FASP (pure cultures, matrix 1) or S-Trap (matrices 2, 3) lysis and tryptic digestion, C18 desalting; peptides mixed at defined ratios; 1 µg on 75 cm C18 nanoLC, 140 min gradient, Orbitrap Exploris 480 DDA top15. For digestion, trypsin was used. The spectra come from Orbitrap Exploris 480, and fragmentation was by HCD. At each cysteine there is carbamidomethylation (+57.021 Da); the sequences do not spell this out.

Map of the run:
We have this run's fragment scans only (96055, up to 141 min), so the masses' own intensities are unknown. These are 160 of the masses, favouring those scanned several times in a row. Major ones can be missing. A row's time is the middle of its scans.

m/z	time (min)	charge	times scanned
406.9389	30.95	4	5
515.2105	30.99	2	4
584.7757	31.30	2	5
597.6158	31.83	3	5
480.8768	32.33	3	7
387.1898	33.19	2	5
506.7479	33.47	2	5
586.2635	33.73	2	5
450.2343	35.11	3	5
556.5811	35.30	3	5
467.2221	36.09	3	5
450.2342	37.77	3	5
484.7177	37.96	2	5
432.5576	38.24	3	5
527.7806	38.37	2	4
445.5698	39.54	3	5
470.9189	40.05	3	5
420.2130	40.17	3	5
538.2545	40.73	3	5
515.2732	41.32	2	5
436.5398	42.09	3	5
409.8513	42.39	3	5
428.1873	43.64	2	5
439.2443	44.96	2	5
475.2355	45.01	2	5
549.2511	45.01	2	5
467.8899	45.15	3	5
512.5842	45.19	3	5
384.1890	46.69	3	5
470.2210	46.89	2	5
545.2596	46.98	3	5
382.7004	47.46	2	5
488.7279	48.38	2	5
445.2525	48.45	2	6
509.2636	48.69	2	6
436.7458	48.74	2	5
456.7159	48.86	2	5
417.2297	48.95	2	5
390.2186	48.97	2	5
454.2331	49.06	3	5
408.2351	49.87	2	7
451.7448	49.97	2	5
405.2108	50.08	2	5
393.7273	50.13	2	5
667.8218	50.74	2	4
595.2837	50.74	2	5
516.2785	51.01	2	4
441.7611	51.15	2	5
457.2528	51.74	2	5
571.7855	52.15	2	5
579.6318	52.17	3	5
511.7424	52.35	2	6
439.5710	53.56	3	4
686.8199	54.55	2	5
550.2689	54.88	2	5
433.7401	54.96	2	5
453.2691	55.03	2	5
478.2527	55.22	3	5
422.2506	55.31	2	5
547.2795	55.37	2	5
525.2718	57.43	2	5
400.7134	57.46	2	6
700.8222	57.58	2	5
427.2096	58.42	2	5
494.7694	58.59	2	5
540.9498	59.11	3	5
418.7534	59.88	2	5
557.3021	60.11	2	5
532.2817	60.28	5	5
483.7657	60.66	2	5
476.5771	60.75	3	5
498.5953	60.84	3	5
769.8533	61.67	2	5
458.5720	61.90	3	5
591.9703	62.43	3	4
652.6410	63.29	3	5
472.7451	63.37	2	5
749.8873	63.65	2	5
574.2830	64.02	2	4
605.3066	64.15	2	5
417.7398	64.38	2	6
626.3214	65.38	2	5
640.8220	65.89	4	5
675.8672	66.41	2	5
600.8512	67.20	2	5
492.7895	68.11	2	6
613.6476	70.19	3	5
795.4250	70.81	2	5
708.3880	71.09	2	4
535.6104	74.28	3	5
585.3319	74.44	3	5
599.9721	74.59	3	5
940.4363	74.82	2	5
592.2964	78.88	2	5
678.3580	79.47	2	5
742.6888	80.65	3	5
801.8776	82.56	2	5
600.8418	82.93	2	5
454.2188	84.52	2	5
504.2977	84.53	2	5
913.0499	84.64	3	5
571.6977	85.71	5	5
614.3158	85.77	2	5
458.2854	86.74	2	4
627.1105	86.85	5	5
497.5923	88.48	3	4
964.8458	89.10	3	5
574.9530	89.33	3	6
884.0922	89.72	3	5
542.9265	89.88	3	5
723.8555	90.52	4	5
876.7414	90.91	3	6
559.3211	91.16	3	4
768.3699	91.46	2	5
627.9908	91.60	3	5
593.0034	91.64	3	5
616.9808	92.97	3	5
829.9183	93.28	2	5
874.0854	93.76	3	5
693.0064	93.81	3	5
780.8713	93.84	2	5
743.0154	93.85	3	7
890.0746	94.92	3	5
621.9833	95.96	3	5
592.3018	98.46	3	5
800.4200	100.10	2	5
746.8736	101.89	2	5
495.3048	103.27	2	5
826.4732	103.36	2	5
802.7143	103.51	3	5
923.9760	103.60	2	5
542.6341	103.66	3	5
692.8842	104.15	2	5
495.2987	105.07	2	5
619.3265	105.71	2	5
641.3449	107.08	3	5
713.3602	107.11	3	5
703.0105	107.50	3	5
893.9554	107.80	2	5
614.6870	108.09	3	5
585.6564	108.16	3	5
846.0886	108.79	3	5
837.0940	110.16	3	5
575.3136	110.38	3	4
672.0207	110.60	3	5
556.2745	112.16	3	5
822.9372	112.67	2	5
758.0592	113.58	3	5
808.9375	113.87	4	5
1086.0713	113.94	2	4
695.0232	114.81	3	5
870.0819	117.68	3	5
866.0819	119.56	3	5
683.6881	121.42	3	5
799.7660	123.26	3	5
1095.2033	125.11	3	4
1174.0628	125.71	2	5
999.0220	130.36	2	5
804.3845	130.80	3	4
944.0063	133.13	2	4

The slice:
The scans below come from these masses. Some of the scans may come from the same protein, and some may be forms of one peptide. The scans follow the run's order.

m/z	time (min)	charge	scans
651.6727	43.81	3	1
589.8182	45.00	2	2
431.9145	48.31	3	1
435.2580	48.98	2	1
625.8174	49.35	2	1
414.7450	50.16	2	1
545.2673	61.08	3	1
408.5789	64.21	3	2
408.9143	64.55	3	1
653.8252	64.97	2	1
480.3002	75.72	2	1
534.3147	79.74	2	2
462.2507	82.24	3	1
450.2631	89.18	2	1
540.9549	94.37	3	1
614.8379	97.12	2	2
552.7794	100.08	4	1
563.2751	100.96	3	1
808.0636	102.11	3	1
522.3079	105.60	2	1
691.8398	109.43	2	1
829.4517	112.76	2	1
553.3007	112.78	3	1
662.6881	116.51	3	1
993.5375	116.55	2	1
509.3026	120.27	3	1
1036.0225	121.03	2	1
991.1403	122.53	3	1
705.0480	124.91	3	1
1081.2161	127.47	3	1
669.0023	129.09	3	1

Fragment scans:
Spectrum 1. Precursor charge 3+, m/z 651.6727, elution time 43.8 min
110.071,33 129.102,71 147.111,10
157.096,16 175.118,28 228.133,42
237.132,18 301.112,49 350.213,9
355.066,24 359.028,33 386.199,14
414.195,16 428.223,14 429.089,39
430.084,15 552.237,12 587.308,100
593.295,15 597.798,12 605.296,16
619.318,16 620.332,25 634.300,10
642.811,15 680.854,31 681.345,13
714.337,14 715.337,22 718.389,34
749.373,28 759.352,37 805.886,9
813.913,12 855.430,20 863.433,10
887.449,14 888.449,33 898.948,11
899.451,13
Rank 1: GVAVEHGPLTHHLQNTSR [99%]
Protein: Non-ribosomal peptide synthetase involved in vicibactin siderophore synthesis (vbsS, Q1M4E5, Rhizobium johnstonii)
Peak identities: H immonium at 110.071; a2 at 129.102; b2 at 157.096; y1 at 175.118; b3 at 228.133; y7^2 at 428.223; b6 at 593.295; y5 at 605.296; y12^2 at 680.854; y6 at 718.389; y13^2 at 749.373; y14^2 at 813.913; y7 at 855.430; y15^2 at 863.433; y16^2 at 898.948; y16^2+i at 899.451

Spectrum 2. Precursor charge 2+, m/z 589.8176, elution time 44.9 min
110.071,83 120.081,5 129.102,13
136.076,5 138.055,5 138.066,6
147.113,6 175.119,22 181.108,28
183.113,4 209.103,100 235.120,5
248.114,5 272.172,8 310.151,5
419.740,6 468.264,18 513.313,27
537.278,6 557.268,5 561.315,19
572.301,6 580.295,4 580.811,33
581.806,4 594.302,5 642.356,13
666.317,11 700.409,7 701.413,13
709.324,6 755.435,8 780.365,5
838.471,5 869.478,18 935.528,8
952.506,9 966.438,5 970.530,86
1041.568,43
Rank 1: HATNLELPGAR [80%]; else HATNLEPLGAR [5%]
Peak identities (top candidate): H immonium at 110.071; y1 at 175.119; a2 at 181.108; b2 at 209.103; b3 at 310.151; y5 at 513.313; b5 at 537.278; prec-H2O^2 at 580.811; y6 at 642.356; b6 at 666.317; y7 at 755.435; y8 at 869.478; y9 at 970.530; y10 at 1041.568

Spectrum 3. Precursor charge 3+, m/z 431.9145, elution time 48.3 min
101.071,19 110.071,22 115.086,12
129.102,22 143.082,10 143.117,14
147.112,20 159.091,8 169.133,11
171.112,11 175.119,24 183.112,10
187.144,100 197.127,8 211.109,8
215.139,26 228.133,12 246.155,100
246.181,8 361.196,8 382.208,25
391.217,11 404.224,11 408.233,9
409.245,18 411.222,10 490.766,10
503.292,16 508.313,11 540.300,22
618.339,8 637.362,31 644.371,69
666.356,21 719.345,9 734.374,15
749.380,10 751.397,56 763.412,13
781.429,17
Rank 1: TLVAQHPSLATR [90%]
Protein: Non-ribosomal peptide synthetase involved in vicibactin siderophore synthesis (vbsS, Q1M4E5, Rhizobium johnstonii)
Peak identities: Q immonium at 101.071; H immonium at 110.071; int VA-CO at 143.117; int VA at 171.112; y1 at 175.119; a2 at 187.144; b2-H2O at 197.127; b2 at 215.139; y7^2 at 391.217; y9^2 at 490.766; y10^2 at 540.300; y6 at 644.371; y7-H2O at 763.412; y7 at 781.429

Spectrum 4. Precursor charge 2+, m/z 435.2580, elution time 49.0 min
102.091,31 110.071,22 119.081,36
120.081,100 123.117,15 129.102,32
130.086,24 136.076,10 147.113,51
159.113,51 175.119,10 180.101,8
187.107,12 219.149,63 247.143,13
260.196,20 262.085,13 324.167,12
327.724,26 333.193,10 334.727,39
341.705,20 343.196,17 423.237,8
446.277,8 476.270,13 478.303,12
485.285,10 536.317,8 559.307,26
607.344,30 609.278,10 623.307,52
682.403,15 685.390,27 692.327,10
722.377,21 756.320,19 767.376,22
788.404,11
Rank 1: SVHVIWK via the M+1 peak [75%]
Peak identities: H immonium at 110.071; y1-H2O at 129.102; y1-NH3 at 130.086; y1 at 147.113; a2 at 159.113; b2 at 187.107; b3 at 324.167; y2 at 333.193; y5^2 at 341.705; b4 at 423.237; y3 at 446.277; b5 at 536.317; y5 at 682.403

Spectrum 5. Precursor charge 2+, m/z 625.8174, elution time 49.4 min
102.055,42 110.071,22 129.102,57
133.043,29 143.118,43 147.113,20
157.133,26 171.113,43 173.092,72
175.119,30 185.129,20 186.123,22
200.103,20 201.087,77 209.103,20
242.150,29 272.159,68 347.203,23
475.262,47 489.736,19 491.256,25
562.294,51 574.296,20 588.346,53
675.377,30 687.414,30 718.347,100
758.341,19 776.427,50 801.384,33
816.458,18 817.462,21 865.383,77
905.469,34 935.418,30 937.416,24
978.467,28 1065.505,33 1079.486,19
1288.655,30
Rank 1: no peptide assigned
Some peaks fit a peptide that may have been co-isolated: IACETLATTNR/2 at m/z 625.32, with y1 at 175.119; b2 at 185.129; y4 at 491.256; y5 at 562.294; y6 at 675.377; y7 at 776.427; y8 at 905.469; y9 at 1065.505

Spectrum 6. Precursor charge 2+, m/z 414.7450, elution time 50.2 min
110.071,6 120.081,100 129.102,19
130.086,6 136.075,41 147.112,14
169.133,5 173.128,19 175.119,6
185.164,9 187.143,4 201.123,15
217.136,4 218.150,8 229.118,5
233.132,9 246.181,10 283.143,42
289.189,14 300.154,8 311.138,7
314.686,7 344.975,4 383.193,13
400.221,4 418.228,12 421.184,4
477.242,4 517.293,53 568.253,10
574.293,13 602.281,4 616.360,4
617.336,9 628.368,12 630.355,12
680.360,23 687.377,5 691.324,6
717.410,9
Rank 1: LSPAVDVK [90%]
Protein: Non-ribosomal peptide synthetase involved in vicibactin siderophore synthesis (vbsS, Q1M4E5, Rhizobium johnstonii)
Peak identities: y1-H2O at 129.102; y1-NH3 at 130.086; y1 at 147.112; a2 at 173.128; b2 at 201.123; y2 at 246.181; y6^2 at 314.686; y6 at 628.368

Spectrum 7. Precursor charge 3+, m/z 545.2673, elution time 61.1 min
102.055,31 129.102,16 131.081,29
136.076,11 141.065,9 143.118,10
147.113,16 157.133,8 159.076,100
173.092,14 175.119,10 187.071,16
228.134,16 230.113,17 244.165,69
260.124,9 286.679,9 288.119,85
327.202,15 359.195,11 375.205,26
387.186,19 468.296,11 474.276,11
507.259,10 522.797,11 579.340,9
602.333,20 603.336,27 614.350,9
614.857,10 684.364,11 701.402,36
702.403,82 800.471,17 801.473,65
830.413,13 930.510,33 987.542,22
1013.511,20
Rank 1: TGAVYEPTMAHLSEK [90%]
Protein: Gamma-glutamyltranspeptidase (ggt2, Q1MAH7, Rhizobium johnstonii)
Peak identities: E immonium at 102.055; y1-H2O at 129.102; a2 at 131.081; Y immonium at 136.076; b2-H2O at 141.065; y1 at 147.113; b2 at 159.076; y3-H2O^2 at 173.092; int GAV at 228.134; b3 at 230.113; y9^2 at 507.259; y6 at 684.364; y9 at 1013.511
Likely interfering peptide: TGEVVQVMPK/2 at m/z 544.29, with y2 at 244.165; b3 at 288.119; y3 at 375.205; b4 at 387.186; y4 at 474.276; y5 at 602.333; y6 at 701.402; y7 at 800.471

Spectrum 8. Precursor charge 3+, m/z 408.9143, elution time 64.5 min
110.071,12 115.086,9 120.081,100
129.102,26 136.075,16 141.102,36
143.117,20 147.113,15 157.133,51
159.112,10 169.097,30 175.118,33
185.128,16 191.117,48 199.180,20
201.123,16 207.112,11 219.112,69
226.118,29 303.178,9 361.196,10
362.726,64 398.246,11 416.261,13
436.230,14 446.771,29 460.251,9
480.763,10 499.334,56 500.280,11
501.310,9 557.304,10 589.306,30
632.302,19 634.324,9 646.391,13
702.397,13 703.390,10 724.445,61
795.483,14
Rank 1: FALPAPQPVKR via the M+1 peak [99%]
Protein: Non-ribosomal peptide synthetase involved in vicibactin siderophore synthesis (vbsS, Q1M4E5, Rhizobium johnstonii)
Peak identities: F immonium at 120.081; int PA-CO at 141.102; int AL-CO at 157.133; int PA at 169.097; y1 at 175.118; int AL at 185.128; a2 at 191.117; b2 at 219.112; int PQ at 226.118; y6^2 at 362.726; y7^2 at 398.246; y8^2 at 446.771; y4 at 499.334; b5 at 500.280; y6 at 724.445; y7 at 795.483

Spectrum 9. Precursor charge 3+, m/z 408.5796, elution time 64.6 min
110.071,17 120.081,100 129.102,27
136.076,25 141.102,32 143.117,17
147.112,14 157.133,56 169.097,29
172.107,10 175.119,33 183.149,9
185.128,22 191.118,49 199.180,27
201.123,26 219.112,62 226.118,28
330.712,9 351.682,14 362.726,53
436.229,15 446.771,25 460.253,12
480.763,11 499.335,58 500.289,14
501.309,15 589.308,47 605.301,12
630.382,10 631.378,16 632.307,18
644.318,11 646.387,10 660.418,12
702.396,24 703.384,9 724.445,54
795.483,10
Rank 1: FALPAPQPVKR [99%]
Protein: Non-ribosomal peptide synthetase involved in vicibactin siderophore synthesis (vbsS, Q1M4E5, Rhizobium johnstonii)
Peak identities: F immonium at 120.081; int PA-CO at 141.102; int AL-CO at 157.133; int PA at 169.097; y1 at 175.119; int AL at 185.128; a2 at 191.118; b2 at 219.112; int PQ at 226.118; y6^2 at 362.726; y8^2 at 446.771; y4 at 499.335; b5 at 500.289; y6 at 724.445; y7 at 795.483

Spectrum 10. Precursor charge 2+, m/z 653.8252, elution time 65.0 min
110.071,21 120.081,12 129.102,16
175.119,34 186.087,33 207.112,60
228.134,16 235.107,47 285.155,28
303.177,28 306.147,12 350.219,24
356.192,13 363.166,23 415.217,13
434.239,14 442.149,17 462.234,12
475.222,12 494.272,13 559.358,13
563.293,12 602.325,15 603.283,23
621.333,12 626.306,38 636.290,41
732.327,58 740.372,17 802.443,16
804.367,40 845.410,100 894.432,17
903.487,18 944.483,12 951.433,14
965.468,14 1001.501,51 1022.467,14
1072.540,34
Rank 1: SFAGVIEQGDQR [99%]
Protein: Non-ribosomal peptide synthetase involved in vicibactin siderophore synthesis (vbsS, Q1M4E5, Rhizobium johnstonii)
Peak identities: F immonium at 120.081; y1 at 175.119; int QG at 186.087; a2 at 207.112; int AGV at 228.134; b2 at 235.107; y2 at 303.177; b3 at 306.147; b4 at 363.166; a5 at 434.239; b5 at 462.234; y4 at 475.222; y5 at 603.283; y6 at 732.327; y7 at 845.410; y8 at 944.483; y9 at 1001.501; y10 at 1072.540

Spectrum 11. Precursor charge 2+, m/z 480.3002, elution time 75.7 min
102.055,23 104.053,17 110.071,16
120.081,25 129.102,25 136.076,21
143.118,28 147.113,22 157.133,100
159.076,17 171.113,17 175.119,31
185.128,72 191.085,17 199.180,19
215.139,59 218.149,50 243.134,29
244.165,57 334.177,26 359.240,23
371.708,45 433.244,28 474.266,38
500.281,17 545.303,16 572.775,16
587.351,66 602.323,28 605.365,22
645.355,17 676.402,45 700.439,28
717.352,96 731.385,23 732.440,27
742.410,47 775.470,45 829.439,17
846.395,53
Rank 1: ALVAYVVPK [99%]
Protein: Non-ribosomal peptide synthetase involved in vicibactin siderophore synthesis (vbsS, Q1M4E5, Rhizobium johnstonii)
Peak identities: y1-H2O at 129.102; Y immonium at 136.076; y1 at 147.113; a2 at 157.133; b2 at 185.128; y2 at 244.165; int VAY at 334.177; int VAYV at 433.244; y5 at 605.365; y6 at 676.402; y7 at 775.470
Likely interfering peptide: TGTIIDAIR/2 at m/z 480.28, with b2 at 159.076; y1 at 175.119; y3 at 359.240; y4 at 474.266; y5 at 587.351; y6 at 700.439

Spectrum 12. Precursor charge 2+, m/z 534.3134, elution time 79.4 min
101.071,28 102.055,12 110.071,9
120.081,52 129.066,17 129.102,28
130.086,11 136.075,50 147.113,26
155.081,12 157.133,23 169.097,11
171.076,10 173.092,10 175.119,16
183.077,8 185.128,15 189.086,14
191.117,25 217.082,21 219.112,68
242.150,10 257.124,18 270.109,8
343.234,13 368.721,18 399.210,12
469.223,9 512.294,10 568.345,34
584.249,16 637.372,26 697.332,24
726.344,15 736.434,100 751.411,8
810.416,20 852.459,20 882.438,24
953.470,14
Against scan 9, this peptide measures about 156.10 Da lighter. The peaks in common include scan 9's b2. Moved by the same mass, divided by the ion's charge: that scan's y4 to 343.234 (y3 here), y6 to 568.345 (y5 here), y8^2 to 368.721 (y7^2 here).
Rank 1: FALPAPQPVK [99%]
Protein: Non-ribosomal peptide synthetase involved in vicibactin siderophore synthesis (vbsS, Q1M4E5, Rhizobium johnstonii)
Peak identities: Q immonium at 101.071; F immonium at 120.081; y1-H2O at 129.102; y1-NH3 at 130.086; y1 at 147.113; a2 at 191.117; b2 at 219.112; y3 at 343.234; y7^2 at 368.721; y5 at 568.345; y7 at 736.434
Likely interfering peptide: AGQLLDYMR/2 at m/z 533.77, with b2 at 129.066; y1 at 175.119; b3 at 257.124; y3 at 469.223; y4 at 584.249; y5 at 697.332; y6 at 810.416

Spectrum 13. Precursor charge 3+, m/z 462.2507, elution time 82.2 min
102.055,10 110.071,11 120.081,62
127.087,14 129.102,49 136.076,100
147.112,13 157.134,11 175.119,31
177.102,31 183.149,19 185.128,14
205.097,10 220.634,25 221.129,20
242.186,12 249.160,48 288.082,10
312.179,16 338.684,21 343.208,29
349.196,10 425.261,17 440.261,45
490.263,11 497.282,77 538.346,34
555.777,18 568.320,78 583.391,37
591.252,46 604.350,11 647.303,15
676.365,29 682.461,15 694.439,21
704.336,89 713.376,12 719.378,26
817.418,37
Rank 1: DGRFDLLAGPPAR [99%]
Protein: Non-ribosomal peptide synthetase involved in vicibactin siderophore synthesis (vbsS, Q1M4E5, Rhizobium johnstonii)
Peak identities: F immonium at 120.081; int LA-CO at 157.134; y1 at 175.119; int LA at 185.128; y4^2 at 220.634; y3 at 343.208; y4 at 440.261; y5 at 497.282; y6 at 568.320; b5 at 591.252; b6 at 704.336; b7 at 817.418

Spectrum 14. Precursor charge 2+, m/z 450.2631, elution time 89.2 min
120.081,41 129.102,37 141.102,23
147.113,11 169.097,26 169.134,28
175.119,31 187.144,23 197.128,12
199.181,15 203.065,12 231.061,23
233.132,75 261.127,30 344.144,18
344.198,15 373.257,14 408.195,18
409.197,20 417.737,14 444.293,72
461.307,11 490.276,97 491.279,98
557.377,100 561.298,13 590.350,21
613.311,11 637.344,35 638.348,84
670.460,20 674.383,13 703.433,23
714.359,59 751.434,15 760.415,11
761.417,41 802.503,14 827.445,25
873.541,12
Rank 1: no confident match
Some peaks fit a peptide that may have been co-isolated: TIRPMDLPAVIESVKK/4 at m/z 450.01, with y1 at 147.113; y4 at 461.307; y5 at 590.350; y6 at 703.433; b6 at 714.359; y7 at 802.503; b7 at 827.445; y8 at 873.541

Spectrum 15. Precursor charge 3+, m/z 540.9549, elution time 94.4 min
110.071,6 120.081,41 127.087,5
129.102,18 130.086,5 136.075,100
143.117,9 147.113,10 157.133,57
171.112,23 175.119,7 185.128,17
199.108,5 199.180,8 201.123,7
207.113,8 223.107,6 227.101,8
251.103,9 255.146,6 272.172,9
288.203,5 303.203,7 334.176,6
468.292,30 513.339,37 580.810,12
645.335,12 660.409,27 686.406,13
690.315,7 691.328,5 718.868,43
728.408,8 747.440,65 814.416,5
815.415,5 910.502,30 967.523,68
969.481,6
Rank 1: ALFEFREPYPVPR [99%]
Protein: Non-ribosomal peptide synthetase involved in vicibactin siderophore synthesis (vbsS, Q1M4E5, Rhizobium johnstonii)
Peak identities: F immonium at 120.081; Y immonium at 136.075; a2 at 157.133; y1 at 175.119; b2 at 185.128; int EP-CO at 199.108; int EP at 227.101; y2-NH3 at 255.146; y2 at 272.172; y4 at 468.292; y9^2 at 580.810; y10^2 at 645.335; y11^2 at 718.868; y6 at 728.408
Likely interfering peptide: LGYSFPLGVK/2 at m/z 540.81, with y1 at 147.113; b2 at 171.112; y3 at 303.203; b3 at 334.176; y5 at 513.339; y6 at 660.409; y7 at 747.440; y8 at 910.502; y9 at 967.523

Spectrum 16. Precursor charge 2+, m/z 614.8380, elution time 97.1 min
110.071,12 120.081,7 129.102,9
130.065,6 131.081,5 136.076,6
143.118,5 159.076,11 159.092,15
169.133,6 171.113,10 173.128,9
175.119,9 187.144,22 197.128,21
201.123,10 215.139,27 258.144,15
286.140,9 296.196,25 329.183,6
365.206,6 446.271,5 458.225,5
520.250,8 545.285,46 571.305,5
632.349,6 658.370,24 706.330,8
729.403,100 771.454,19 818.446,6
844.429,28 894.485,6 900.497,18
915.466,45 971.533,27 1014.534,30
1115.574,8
Rank 1: LTVADPWTIGR [99%]
Protein: Gamma-glutamyltranspeptidase (ggt2, Q1MAH7, Rhizobium johnstonii)
Peak identities: int VA-CO at 143.118; W immonium at 159.092; int VA at 171.113; int TV-CO at 173.128; y1 at 175.119; a2 at 187.144; b2-H2O at 197.128; int TV at 201.123; b2 at 215.139; int VAD at 286.140; b3-H2O at 296.196; y6^2 at 365.206; y4 at 446.271; y5 at 632.349; y6 at 729.403; y7 at 844.429; y8 at 915.466; y9 at 1014.534; y10 at 1115.574

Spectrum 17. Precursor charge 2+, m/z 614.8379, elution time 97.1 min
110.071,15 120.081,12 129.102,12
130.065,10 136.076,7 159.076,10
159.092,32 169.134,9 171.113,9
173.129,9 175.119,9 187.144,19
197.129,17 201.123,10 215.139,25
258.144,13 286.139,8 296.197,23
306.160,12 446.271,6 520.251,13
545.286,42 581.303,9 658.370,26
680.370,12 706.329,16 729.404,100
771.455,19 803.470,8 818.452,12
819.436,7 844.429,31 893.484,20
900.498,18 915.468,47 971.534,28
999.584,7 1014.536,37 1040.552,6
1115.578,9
The same precursor as scan 16 and at about the same time. Recurring here: that scan's b2, y1, y4, y6, y7, y8, y9 and y10.
Rank 1: LTVADPWTIGR [99%]
Protein: Gamma-glutamyltranspeptidase (ggt2, Q1MAH7, Rhizobium johnstonii)
Peak identities: W immonium at 159.092; int VA at 171.113; int TV-CO at 173.129; y1 at 175.119; a2 at 187.144; b2-H2O at 197.129; int TV at 201.123; b2 at 215.139; int VAD at 286.139; b3-H2O at 296.197; y4 at 446.271; y6 at 729.404; y7 at 844.429; y8 at 915.468; y9 at 1014.536; y10 at 1115.578
Likely interfering peptide: WFNVVSYGVR/2 at m/z 613.82, with y5 at 581.303; y6 at 680.370; y8 at 893.484; y9 at 1040.552

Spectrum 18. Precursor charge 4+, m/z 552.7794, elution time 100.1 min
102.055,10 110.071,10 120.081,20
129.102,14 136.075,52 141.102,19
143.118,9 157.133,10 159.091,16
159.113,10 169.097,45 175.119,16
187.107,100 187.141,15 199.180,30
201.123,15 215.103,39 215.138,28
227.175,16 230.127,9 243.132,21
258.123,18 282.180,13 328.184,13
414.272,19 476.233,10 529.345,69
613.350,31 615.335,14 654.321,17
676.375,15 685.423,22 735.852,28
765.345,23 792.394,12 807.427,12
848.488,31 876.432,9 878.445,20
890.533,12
Rank 1: DVLEPAIYYAEHGHPMLPR [99%]
Protein: Gamma-glutamyltranspeptidase (ggt2, Q1MAH7, Rhizobium johnstonii)
Peak identities: E immonium at 102.055; H immonium at 110.071; Y immonium at 136.075; y1 at 175.119; a2 at 187.107; b2 at 215.103; int PAI at 282.180; b3 at 328.184; y5 at 613.350; y11^2 at 654.321; y12^2 at 735.852; y13^2 at 792.394; y7 at 807.427; y15^2 at 876.432

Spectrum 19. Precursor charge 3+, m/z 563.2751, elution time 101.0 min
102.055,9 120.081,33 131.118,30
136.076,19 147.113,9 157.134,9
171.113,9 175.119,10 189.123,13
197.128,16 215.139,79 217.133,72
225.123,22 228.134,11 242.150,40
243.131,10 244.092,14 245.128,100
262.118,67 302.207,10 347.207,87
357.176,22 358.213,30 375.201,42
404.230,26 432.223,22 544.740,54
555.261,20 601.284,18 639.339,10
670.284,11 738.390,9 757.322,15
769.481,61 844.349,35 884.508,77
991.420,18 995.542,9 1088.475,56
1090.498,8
Rank 1: ELPFLPFSSDGGHER [99%]
Protein: Non-ribosomal peptide synthetase involved in vicibactin siderophore synthesis (vbsS, Q1M4E5, Rhizobium johnstonii)
Peak identities: a1 at 102.055; F immonium at 120.081; y1 at 175.119; a2 at 215.139; b2-H2O at 225.123; b2 at 243.131; int LPF at 358.213; y10^2 at 544.740; y5 at 555.261; y11^2 at 601.284; y6 at 670.284; y7 at 757.322; y8 at 844.349; y9 at 991.420; y10 at 1088.475

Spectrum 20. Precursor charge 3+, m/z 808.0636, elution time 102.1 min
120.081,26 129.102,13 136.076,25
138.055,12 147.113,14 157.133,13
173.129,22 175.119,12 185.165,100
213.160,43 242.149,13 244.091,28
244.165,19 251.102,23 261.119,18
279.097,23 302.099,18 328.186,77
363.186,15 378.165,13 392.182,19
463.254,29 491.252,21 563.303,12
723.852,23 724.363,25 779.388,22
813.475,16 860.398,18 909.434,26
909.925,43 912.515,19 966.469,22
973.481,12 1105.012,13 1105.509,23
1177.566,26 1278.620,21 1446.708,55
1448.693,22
Rank 1: LVDYLGADQPATGFICHSLSEK via the M+1 peak [90%]; else LVDYLGADQ(+0.98)PATGFICHSLSEK [10%]
Protein: Non-ribosomal peptide synthetase involved in vicibactin siderophore synthesis (vbsS, Q1M4E5, Rhizobium johnstonii)
Peak identities (top candidate): F immonium at 120.081; y1-H2O at 129.102; Y immonium at 136.076; y1 at 147.113; a2 at 185.165; b2 at 213.160; int LGA at 242.149; int DQ at 244.091; int DY-CO at 251.102; int DY at 279.097; b3 at 328.186; y3 at 363.186; int VDY at 378.165; int DYL at 392.182; a4 at 463.254; b4 at 491.252; y5 at 563.303; y13^2 at 723.852; y14-NH3^2 at 779.388; y7 at 860.398; y17^2 at 909.434; y8 at 973.481; y20^2 at 1105.012; y20^2+i at 1105.509; y10 at 1177.566; y11 at 1278.620; y13 at 1446.708; b14 at 1448.693

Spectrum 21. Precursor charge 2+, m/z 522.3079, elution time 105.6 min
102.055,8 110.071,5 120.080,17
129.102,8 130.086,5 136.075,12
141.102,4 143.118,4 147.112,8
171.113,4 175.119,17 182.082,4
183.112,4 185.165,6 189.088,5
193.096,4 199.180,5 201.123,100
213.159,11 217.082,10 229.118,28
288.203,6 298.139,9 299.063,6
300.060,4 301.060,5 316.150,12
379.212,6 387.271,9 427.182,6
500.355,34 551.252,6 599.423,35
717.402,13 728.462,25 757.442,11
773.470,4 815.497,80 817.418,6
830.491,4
Rank 1: DLSEVIVLR [50%]; else DISEVIVLR [50%]
Protein: Non-ribosomal peptide synthetase involved in vicibactin siderophore synthesis (vbsS, Q1M4E5, Rhizobium johnstonii)
Peak identities (top candidate): E immonium at 102.055; y1 at 175.119; int VI-CO at 185.165; int SE-CO at 189.088; a2 at 201.123; int VI at 213.159; int SE at 217.082; b2 at 229.118; y2 at 288.203; b3-H2O at 298.139; b3 at 316.150; y3 at 387.271; b4-H2O at 427.182; y4 at 500.355; y5 at 599.423; y6 at 728.462; y7 at 815.497

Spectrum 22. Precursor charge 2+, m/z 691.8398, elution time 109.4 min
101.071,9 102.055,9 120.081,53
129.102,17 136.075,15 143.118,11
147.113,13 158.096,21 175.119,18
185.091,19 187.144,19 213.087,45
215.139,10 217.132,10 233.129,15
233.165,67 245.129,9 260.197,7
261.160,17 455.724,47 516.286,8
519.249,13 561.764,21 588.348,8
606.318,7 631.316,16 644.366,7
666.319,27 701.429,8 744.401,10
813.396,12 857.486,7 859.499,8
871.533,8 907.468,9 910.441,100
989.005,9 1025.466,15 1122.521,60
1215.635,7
Rank 1: FIPDPFFTEGGR [99%]
Protein: Non-ribosomal peptide synthetase involved in vicibactin siderophore synthesis (vbsS, Q1M4E5, Rhizobium johnstonii)
Peak identities: E immonium at 102.055; F immonium at 120.081; y1 at 175.119; int PD-CO at 185.091; int PD at 213.087; int PF-CO at 217.132; a2 at 233.165; int PF at 245.129; b2 at 261.160; y8^2 at 455.724; y5 at 519.249; y10^2 at 561.764; y6 at 666.319; y7 at 813.396; y8 at 910.441; y9 at 1025.466; y10 at 1122.521

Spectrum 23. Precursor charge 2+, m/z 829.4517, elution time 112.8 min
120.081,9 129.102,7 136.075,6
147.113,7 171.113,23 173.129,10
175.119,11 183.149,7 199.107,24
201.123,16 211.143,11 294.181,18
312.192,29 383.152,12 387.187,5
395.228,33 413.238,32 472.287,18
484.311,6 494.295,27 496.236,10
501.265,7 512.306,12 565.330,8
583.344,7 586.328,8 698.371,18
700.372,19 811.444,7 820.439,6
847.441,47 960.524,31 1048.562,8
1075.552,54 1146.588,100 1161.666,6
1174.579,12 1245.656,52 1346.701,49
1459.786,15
Rank 1: TPLTVADIFNNPTVR [99%]
Protein: Non-ribosomal peptide synthetase involved in vicibactin siderophore synthesis (vbsS, Q1M4E5, Rhizobium johnstonii)
Peak identities: F immonium at 120.081; a2 at 171.113; int TV-CO at 173.129; y1 at 175.119; int PL-CO at 183.149; b2 at 199.107; int TV at 201.123; int PL at 211.143; b3-H2O at 294.181; b3 at 312.192; int TVAD at 387.187; b4-H2O at 395.228; b4 at 413.238; y4 at 472.287; a5 at 484.311; b5-H2O at 494.295; b5 at 512.306; b6-H2O at 565.330; b6 at 583.344; y5 at 586.328; b7 at 698.371; y6 at 700.372; prec-H2O^2 at 820.439; y7 at 847.441; y8 at 960.524; y9 at 1075.552; y10 at 1146.588; y11 at 1245.656; y12 at 1346.701; y13 at 1459.786

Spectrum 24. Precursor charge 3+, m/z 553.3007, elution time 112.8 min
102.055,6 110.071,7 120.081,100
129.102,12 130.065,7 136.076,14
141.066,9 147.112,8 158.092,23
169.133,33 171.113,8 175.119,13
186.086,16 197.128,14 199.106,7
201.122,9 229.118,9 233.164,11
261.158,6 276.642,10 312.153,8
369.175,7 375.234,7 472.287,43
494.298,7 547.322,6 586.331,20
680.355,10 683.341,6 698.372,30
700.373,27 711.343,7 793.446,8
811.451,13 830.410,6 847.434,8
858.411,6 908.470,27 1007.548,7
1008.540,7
The same neutral mass as scan 23, at another charge and at about the same time. Recurring here: scan 23's b2, b7, y1, y4, y5, y6 and y7.
Rank 1: TPLTVADIFNNPTVR [99%]
Protein: Non-ribosomal peptide synthetase involved in vicibactin siderophore synthesis (vbsS, Q1M4E5, Rhizobium johnstonii)
Peak identities: F immonium at 120.081; y1-NH3 at 158.092; a2 at 171.113; y1 at 175.119; b2 at 199.106; int TV at 201.122; int DI at 229.118; int IF-CO at 233.164; int IF at 261.158; y3 at 375.234; y4 at 472.287; b5-H2O at 494.298; y5 at 586.331; b7-H2O at 680.355; y6-NH3 at 683.341; b7 at 698.372; y6 at 700.373; b8-H2O at 793.446; b8 at 811.451; y7-NH3 at 830.410; y7 at 847.434

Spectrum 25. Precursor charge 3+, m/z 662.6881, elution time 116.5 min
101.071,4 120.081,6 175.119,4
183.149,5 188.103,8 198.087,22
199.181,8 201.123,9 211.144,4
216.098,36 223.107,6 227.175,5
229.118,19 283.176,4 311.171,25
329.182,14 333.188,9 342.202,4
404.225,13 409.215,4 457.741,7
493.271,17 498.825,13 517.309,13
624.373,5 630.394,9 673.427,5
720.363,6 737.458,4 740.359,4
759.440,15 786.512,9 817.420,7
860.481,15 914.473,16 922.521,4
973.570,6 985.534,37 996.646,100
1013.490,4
Rank 1: ILDGAAAGDTQLTEILAGTR [99%]
Protein: Non-ribosomal peptide synthetase involved in vicibactin siderophore synthesis (vbsS, Q1M4E5, Rhizobium johnstonii)
Peak identities: Q immonium at 101.071; y1 at 175.119; a2 at 199.181; b2 at 227.175; y3 at 333.188; b3 at 342.202; y4 at 404.225; y5 at 517.309; y6 at 630.394; y7 at 759.440; y8 at 860.481; y9 at 973.570; b11 at 1013.490
Likely interfering peptide: NTIPILSNVLLK/2 at m/z 662.91, with b2 at 216.098; b3 at 329.182; y6 at 673.427; y7 at 786.512; y9 at 996.646

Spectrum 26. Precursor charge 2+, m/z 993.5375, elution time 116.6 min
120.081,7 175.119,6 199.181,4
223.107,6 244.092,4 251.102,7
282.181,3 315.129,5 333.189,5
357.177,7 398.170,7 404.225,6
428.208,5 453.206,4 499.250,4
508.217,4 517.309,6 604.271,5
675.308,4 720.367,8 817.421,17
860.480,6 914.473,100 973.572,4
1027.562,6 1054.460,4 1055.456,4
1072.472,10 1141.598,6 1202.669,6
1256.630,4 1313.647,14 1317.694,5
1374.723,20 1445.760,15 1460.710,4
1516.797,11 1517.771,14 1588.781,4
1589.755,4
The same neutral mass as scan 25, in a different charge state and at about the same time. The peaks in common include scan 25's y1, y3, y4, y5, y8 and y9.
Rank 1: ILDGAAAGDTQLTEILAGTR [90%]
Protein: Non-ribosomal peptide synthetase involved in vicibactin siderophore synthesis (vbsS, Q1M4E5, Rhizobium johnstonii)
Peak identities: y1 at 175.119; a2 at 199.181; int DGA at 244.092; int DGAA at 315.129; y3 at 333.189; int LDGA at 357.177; y4 at 404.225; y5 at 517.309; y8 at 860.480; y9 at 973.572; y11 at 1202.669; y12 at 1317.694; y13 at 1374.723; y14 at 1445.760; y15 at 1516.797
Likely interfering peptide: SYFAGFGDNLPPPGLYDR/2 at m/z 993.47, with b2 at 251.102; b3 at 398.170; y3 at 453.206; y6 at 720.367; y7 at 817.421; y8 at 914.473; y9 at 1027.562; b10 at 1072.472; y10 at 1141.598; y11 at 1256.630; y12 at 1313.647; y13 at 1460.710; y15 at 1588.781

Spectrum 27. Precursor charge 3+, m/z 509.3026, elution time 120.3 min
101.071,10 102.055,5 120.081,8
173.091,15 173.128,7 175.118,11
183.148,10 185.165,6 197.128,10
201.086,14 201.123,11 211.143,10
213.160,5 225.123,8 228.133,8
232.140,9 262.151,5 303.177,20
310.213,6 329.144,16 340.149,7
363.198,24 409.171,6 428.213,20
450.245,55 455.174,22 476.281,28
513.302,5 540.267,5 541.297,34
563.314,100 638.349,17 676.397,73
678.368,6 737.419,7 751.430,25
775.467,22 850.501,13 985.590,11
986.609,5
Rank 1: AEQVLPLVLSLTSR [95%]
Protein: Non-ribosomal peptide synthetase involved in vicibactin siderophore synthesis (vbsS, Q1M4E5, Rhizobium johnstonii)
Peak identities: Q immonium at 101.071; E immonium at 102.055; a2 at 173.091; int LS-CO at 173.128; y1 at 175.118; int LP-CO at 183.148; int VL-CO at 185.165; b2 at 201.086; int LS at 201.123; int LP at 211.143; int VL at 213.160; int QV at 228.133; y2 at 262.151; int VLP at 310.213; b3 at 329.144; y3 at 363.198; b4 at 428.213; y4 at 476.281; a5 at 513.302; b5 at 541.297; y5 at 563.314; b6 at 638.349; y6 at 676.397; b7 at 751.430; y7 at 775.467; b8 at 850.501

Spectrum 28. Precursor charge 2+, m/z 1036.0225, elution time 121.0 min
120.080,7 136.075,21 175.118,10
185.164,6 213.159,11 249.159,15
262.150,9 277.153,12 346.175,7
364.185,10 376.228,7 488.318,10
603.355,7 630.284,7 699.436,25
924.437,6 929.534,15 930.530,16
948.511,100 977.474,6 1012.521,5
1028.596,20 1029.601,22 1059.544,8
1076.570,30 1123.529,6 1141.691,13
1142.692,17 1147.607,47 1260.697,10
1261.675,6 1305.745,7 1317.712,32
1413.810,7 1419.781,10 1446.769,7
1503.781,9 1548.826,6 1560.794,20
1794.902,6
Rank 1: LYSFGGEGLAQPTFDLLSR [99%]
Protein: Non-ribosomal peptide synthetase involved in vicibactin siderophore synthesis (vbsS, Q1M4E5, Rhizobium johnstonii)
Peak identities: F immonium at 120.080; Y immonium at 136.075; y1 at 175.118; a2 at 249.159; y2 at 262.150; b2 at 277.153; b3-H2O at 346.175; b3 at 364.185; y4 at 488.318; b9 at 924.437; y8 at 948.511; b10-H2O at 977.474; y9-NH3 at 1059.544; y9 at 1076.570; b11 at 1123.529; y10 at 1147.607; y11 at 1260.697; y12 at 1317.712; y14 at 1503.781; y15 at 1560.794; y17 at 1794.902

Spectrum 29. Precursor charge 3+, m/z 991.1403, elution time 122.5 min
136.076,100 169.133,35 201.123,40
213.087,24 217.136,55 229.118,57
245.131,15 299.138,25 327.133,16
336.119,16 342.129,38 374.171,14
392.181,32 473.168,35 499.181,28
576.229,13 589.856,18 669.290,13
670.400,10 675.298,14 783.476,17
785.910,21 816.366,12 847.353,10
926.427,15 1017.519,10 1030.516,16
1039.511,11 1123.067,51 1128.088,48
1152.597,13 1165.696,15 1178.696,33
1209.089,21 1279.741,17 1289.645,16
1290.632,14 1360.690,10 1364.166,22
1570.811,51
Rank 1: EVYYGDPDFSEVPIAHLLSETYAAER [90%]
Protein: Gamma-glutamyltranspeptidase (ggt2, Q1MAH7, Rhizobium johnstonii)
Peak identities: Y immonium at 136.076; a2 at 201.123; int DP at 213.087; b2 at 229.118; int YY-CO at 299.138; int YY at 327.133; int YGD at 336.119; b3-H2O at 374.171; b3 at 392.181; int YYGD at 499.181; int PDFSE at 576.229; int PDFSEV at 675.298; y14^2 at 785.910; y8 at 926.427; y9 at 1039.511; y20^2 at 1123.067; y10 at 1152.597; y22^2 at 1209.089; y11 at 1289.645; y23^2 at 1290.632; y12 at 1360.690; y14 at 1570.811

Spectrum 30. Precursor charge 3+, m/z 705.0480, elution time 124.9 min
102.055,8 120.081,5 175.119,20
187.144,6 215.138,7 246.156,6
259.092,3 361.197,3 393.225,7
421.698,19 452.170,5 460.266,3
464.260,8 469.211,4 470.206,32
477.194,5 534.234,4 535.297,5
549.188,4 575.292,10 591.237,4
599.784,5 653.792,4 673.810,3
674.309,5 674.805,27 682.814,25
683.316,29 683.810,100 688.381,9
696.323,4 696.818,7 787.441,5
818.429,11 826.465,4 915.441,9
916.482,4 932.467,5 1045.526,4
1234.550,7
Rank 1: TIVQPSTVLEEEVLDVWR [99%]
Protein: Non-ribosomal peptide synthetase involved in vicibactin siderophore synthesis (vbsS, Q1M4E5, Rhizobium johnstonii)
Peak identities: E immonium at 102.055; y1 at 175.119; a2 at 187.144; b2 at 215.138; y2 at 361.197; y3 at 460.266; y4 at 575.292; y5 at 688.381; y6 at 787.441; b8 at 826.465; y7 at 916.482; y8 at 1045.526

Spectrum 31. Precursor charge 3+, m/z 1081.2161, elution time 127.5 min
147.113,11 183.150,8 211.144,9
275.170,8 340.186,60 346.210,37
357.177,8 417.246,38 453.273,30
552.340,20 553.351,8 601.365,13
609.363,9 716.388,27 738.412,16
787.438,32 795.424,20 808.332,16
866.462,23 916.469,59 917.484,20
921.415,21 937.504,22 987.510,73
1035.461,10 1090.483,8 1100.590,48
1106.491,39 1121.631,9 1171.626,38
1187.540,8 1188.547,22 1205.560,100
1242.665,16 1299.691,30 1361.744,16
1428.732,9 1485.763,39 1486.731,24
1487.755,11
Rank 1: VEQYCGALNAVPIEIVGEGAALAEADALAAQK [99%]
Protein: Non-ribosomal peptide synthetase involved in vicibactin siderophore synthesis (vbsS, Q1M4E5, Rhizobium johnstonii)
Peak identities: y1 at 147.113; int PI-CO at 183.150; int PI at 211.144; y2 at 275.170; int PIE at 340.186; y3 at 346.210; b3 at 357.177; y4 at 417.246; int PIEI at 453.273; int PIEIV at 552.340; y6 at 601.365; int PIEIVG at 609.363; y7 at 716.388; y8 at 787.438; b7 at 808.332; y9 at 916.469; b8 at 921.415; y10 at 987.510; b9 at 1035.461; y11 at 1100.590; b10 at 1106.491; y12 at 1171.626; b11-H2O at 1187.540; b11-NH3 at 1188.547; b11 at 1205.560; y13 at 1242.665; y14 at 1299.691; y15 at 1428.732; y16 at 1485.763

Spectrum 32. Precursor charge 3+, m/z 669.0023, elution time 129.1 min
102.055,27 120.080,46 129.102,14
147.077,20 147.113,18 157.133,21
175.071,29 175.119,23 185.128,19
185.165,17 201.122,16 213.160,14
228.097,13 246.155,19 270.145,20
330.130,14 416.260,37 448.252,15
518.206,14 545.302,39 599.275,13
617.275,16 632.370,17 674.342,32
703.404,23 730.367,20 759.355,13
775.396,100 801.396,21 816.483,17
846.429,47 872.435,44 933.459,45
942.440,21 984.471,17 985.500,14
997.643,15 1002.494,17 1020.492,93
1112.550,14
Rank 1: SSLDDVIAAISSATEEGLAR [90%]
Protein: Non-ribosomal peptide synthetase involved in vicibactin siderophore synthesis (vbsS, Q1M4E5, Rhizobium johnstonii)
Peak identities: E immonium at 102.055; a2 at 147.077; int IA-CO at 157.133; b2 at 175.071; y1 at 175.119; int IA at 185.128; int VI-CO at 185.165; int SL at 201.122; int VI at 213.160; y2 at 246.155; b3-H2O at 270.145; int DDV at 330.130; y4 at 416.260; b5 at 518.206; y5 at 545.302; b6 at 617.275; y6 at 674.342; b7 at 730.367; y7 at 775.396; b8 at 801.396; y8 at 846.429; b9 at 872.435; y9 at 933.459; y10 at 1020.492

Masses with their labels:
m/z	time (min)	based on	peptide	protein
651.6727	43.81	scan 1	GVAVEHGPLTHHLQNTSR	vbsS
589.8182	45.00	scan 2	HATNLELPGAR (uncertain)	-
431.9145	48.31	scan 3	TLVAQHPSLATR	vbsS
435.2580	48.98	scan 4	SVHVIWK via the M+1 peak (uncertain)	-
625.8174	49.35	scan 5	unknown	-
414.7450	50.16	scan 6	LSPAVDVK	vbsS
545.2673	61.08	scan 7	TGAVYEPTMAHLSEK	ggt2
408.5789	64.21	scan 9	FALPAPQPVKR	vbsS
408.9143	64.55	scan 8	FALPAPQPVKR via the M+1 peak	vbsS
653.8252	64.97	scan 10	SFAGVIEQGDQR	vbsS
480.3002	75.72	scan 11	ALVAYVVPK	vbsS
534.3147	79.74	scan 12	FALPAPQPVK	vbsS
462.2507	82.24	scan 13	DGRFDLLAGPPAR	vbsS
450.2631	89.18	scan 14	unknown	-
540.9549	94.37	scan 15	ALFEFREPYPVPR	vbsS
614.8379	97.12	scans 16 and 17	LTVADPWTIGR	ggt2
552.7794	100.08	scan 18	DVLEPAIYYAEHGHPMLPR	ggt2
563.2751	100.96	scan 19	ELPFLPFSSDGGHER	vbsS
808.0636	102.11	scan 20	LVDYLGADQPATGFICHSLSEK via the M+1 peak	vbsS
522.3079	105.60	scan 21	DLSEVIVLR (I or L uncertain)	vbsS
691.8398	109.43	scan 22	FIPDPFFTEGGR	vbsS
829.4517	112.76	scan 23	TPLTVADIFNNPTVR	vbsS
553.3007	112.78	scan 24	TPLTVADIFNNPTVR	vbsS
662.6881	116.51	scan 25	ILDGAAAGDTQLTEILAGTR	vbsS
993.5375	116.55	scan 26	ILDGAAAGDTQLTEILAGTR	vbsS
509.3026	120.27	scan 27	AEQVLPLVLSLTSR	vbsS
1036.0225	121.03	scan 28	LYSFGGEGLAQPTFDLLSR	vbsS
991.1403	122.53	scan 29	EVYYGDPDFSEVPIAHLLSETYAAER	ggt2
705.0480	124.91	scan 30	TIVQPSTVLEEEVLDVWR	vbsS
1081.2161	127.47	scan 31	VEQYCGALNAVPIEIVGEGAALAEADALAAQK	vbsS
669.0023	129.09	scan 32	SSLDDVIAAISSATEEGLAR	vbsS

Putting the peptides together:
- Scans 1, 3, 6, 8, 9, 10, 11, 12, 13, 15, 19, 20, 21, 22, 23, 24, 25, 26, 27, 28, 30, 31 and 32: 20 peptides of Non-ribosomal peptide synthetase involved in vicibactin siderophore synthesis (vbsS, Q1M4E5, Rhizobium johnstonii). These scans cover residues 58-65, 73-84, 93-124, 128-140, 177-196, 307-340, 365-377, 629-646, 656-670, 731-749, 836-847, 912-920, 964-992, 1030-1065 and 1089-1110 of its 1333 residues.
- Scans 7, 16, 17, 18 and 29: 4 peptides of Gamma-glutamyltranspeptidase (ggt2, Q1MAH7, Rhizobium johnstonii). These scans cover residues 132-150, 324-349, 386-400 and 556-566 of its 594 residues.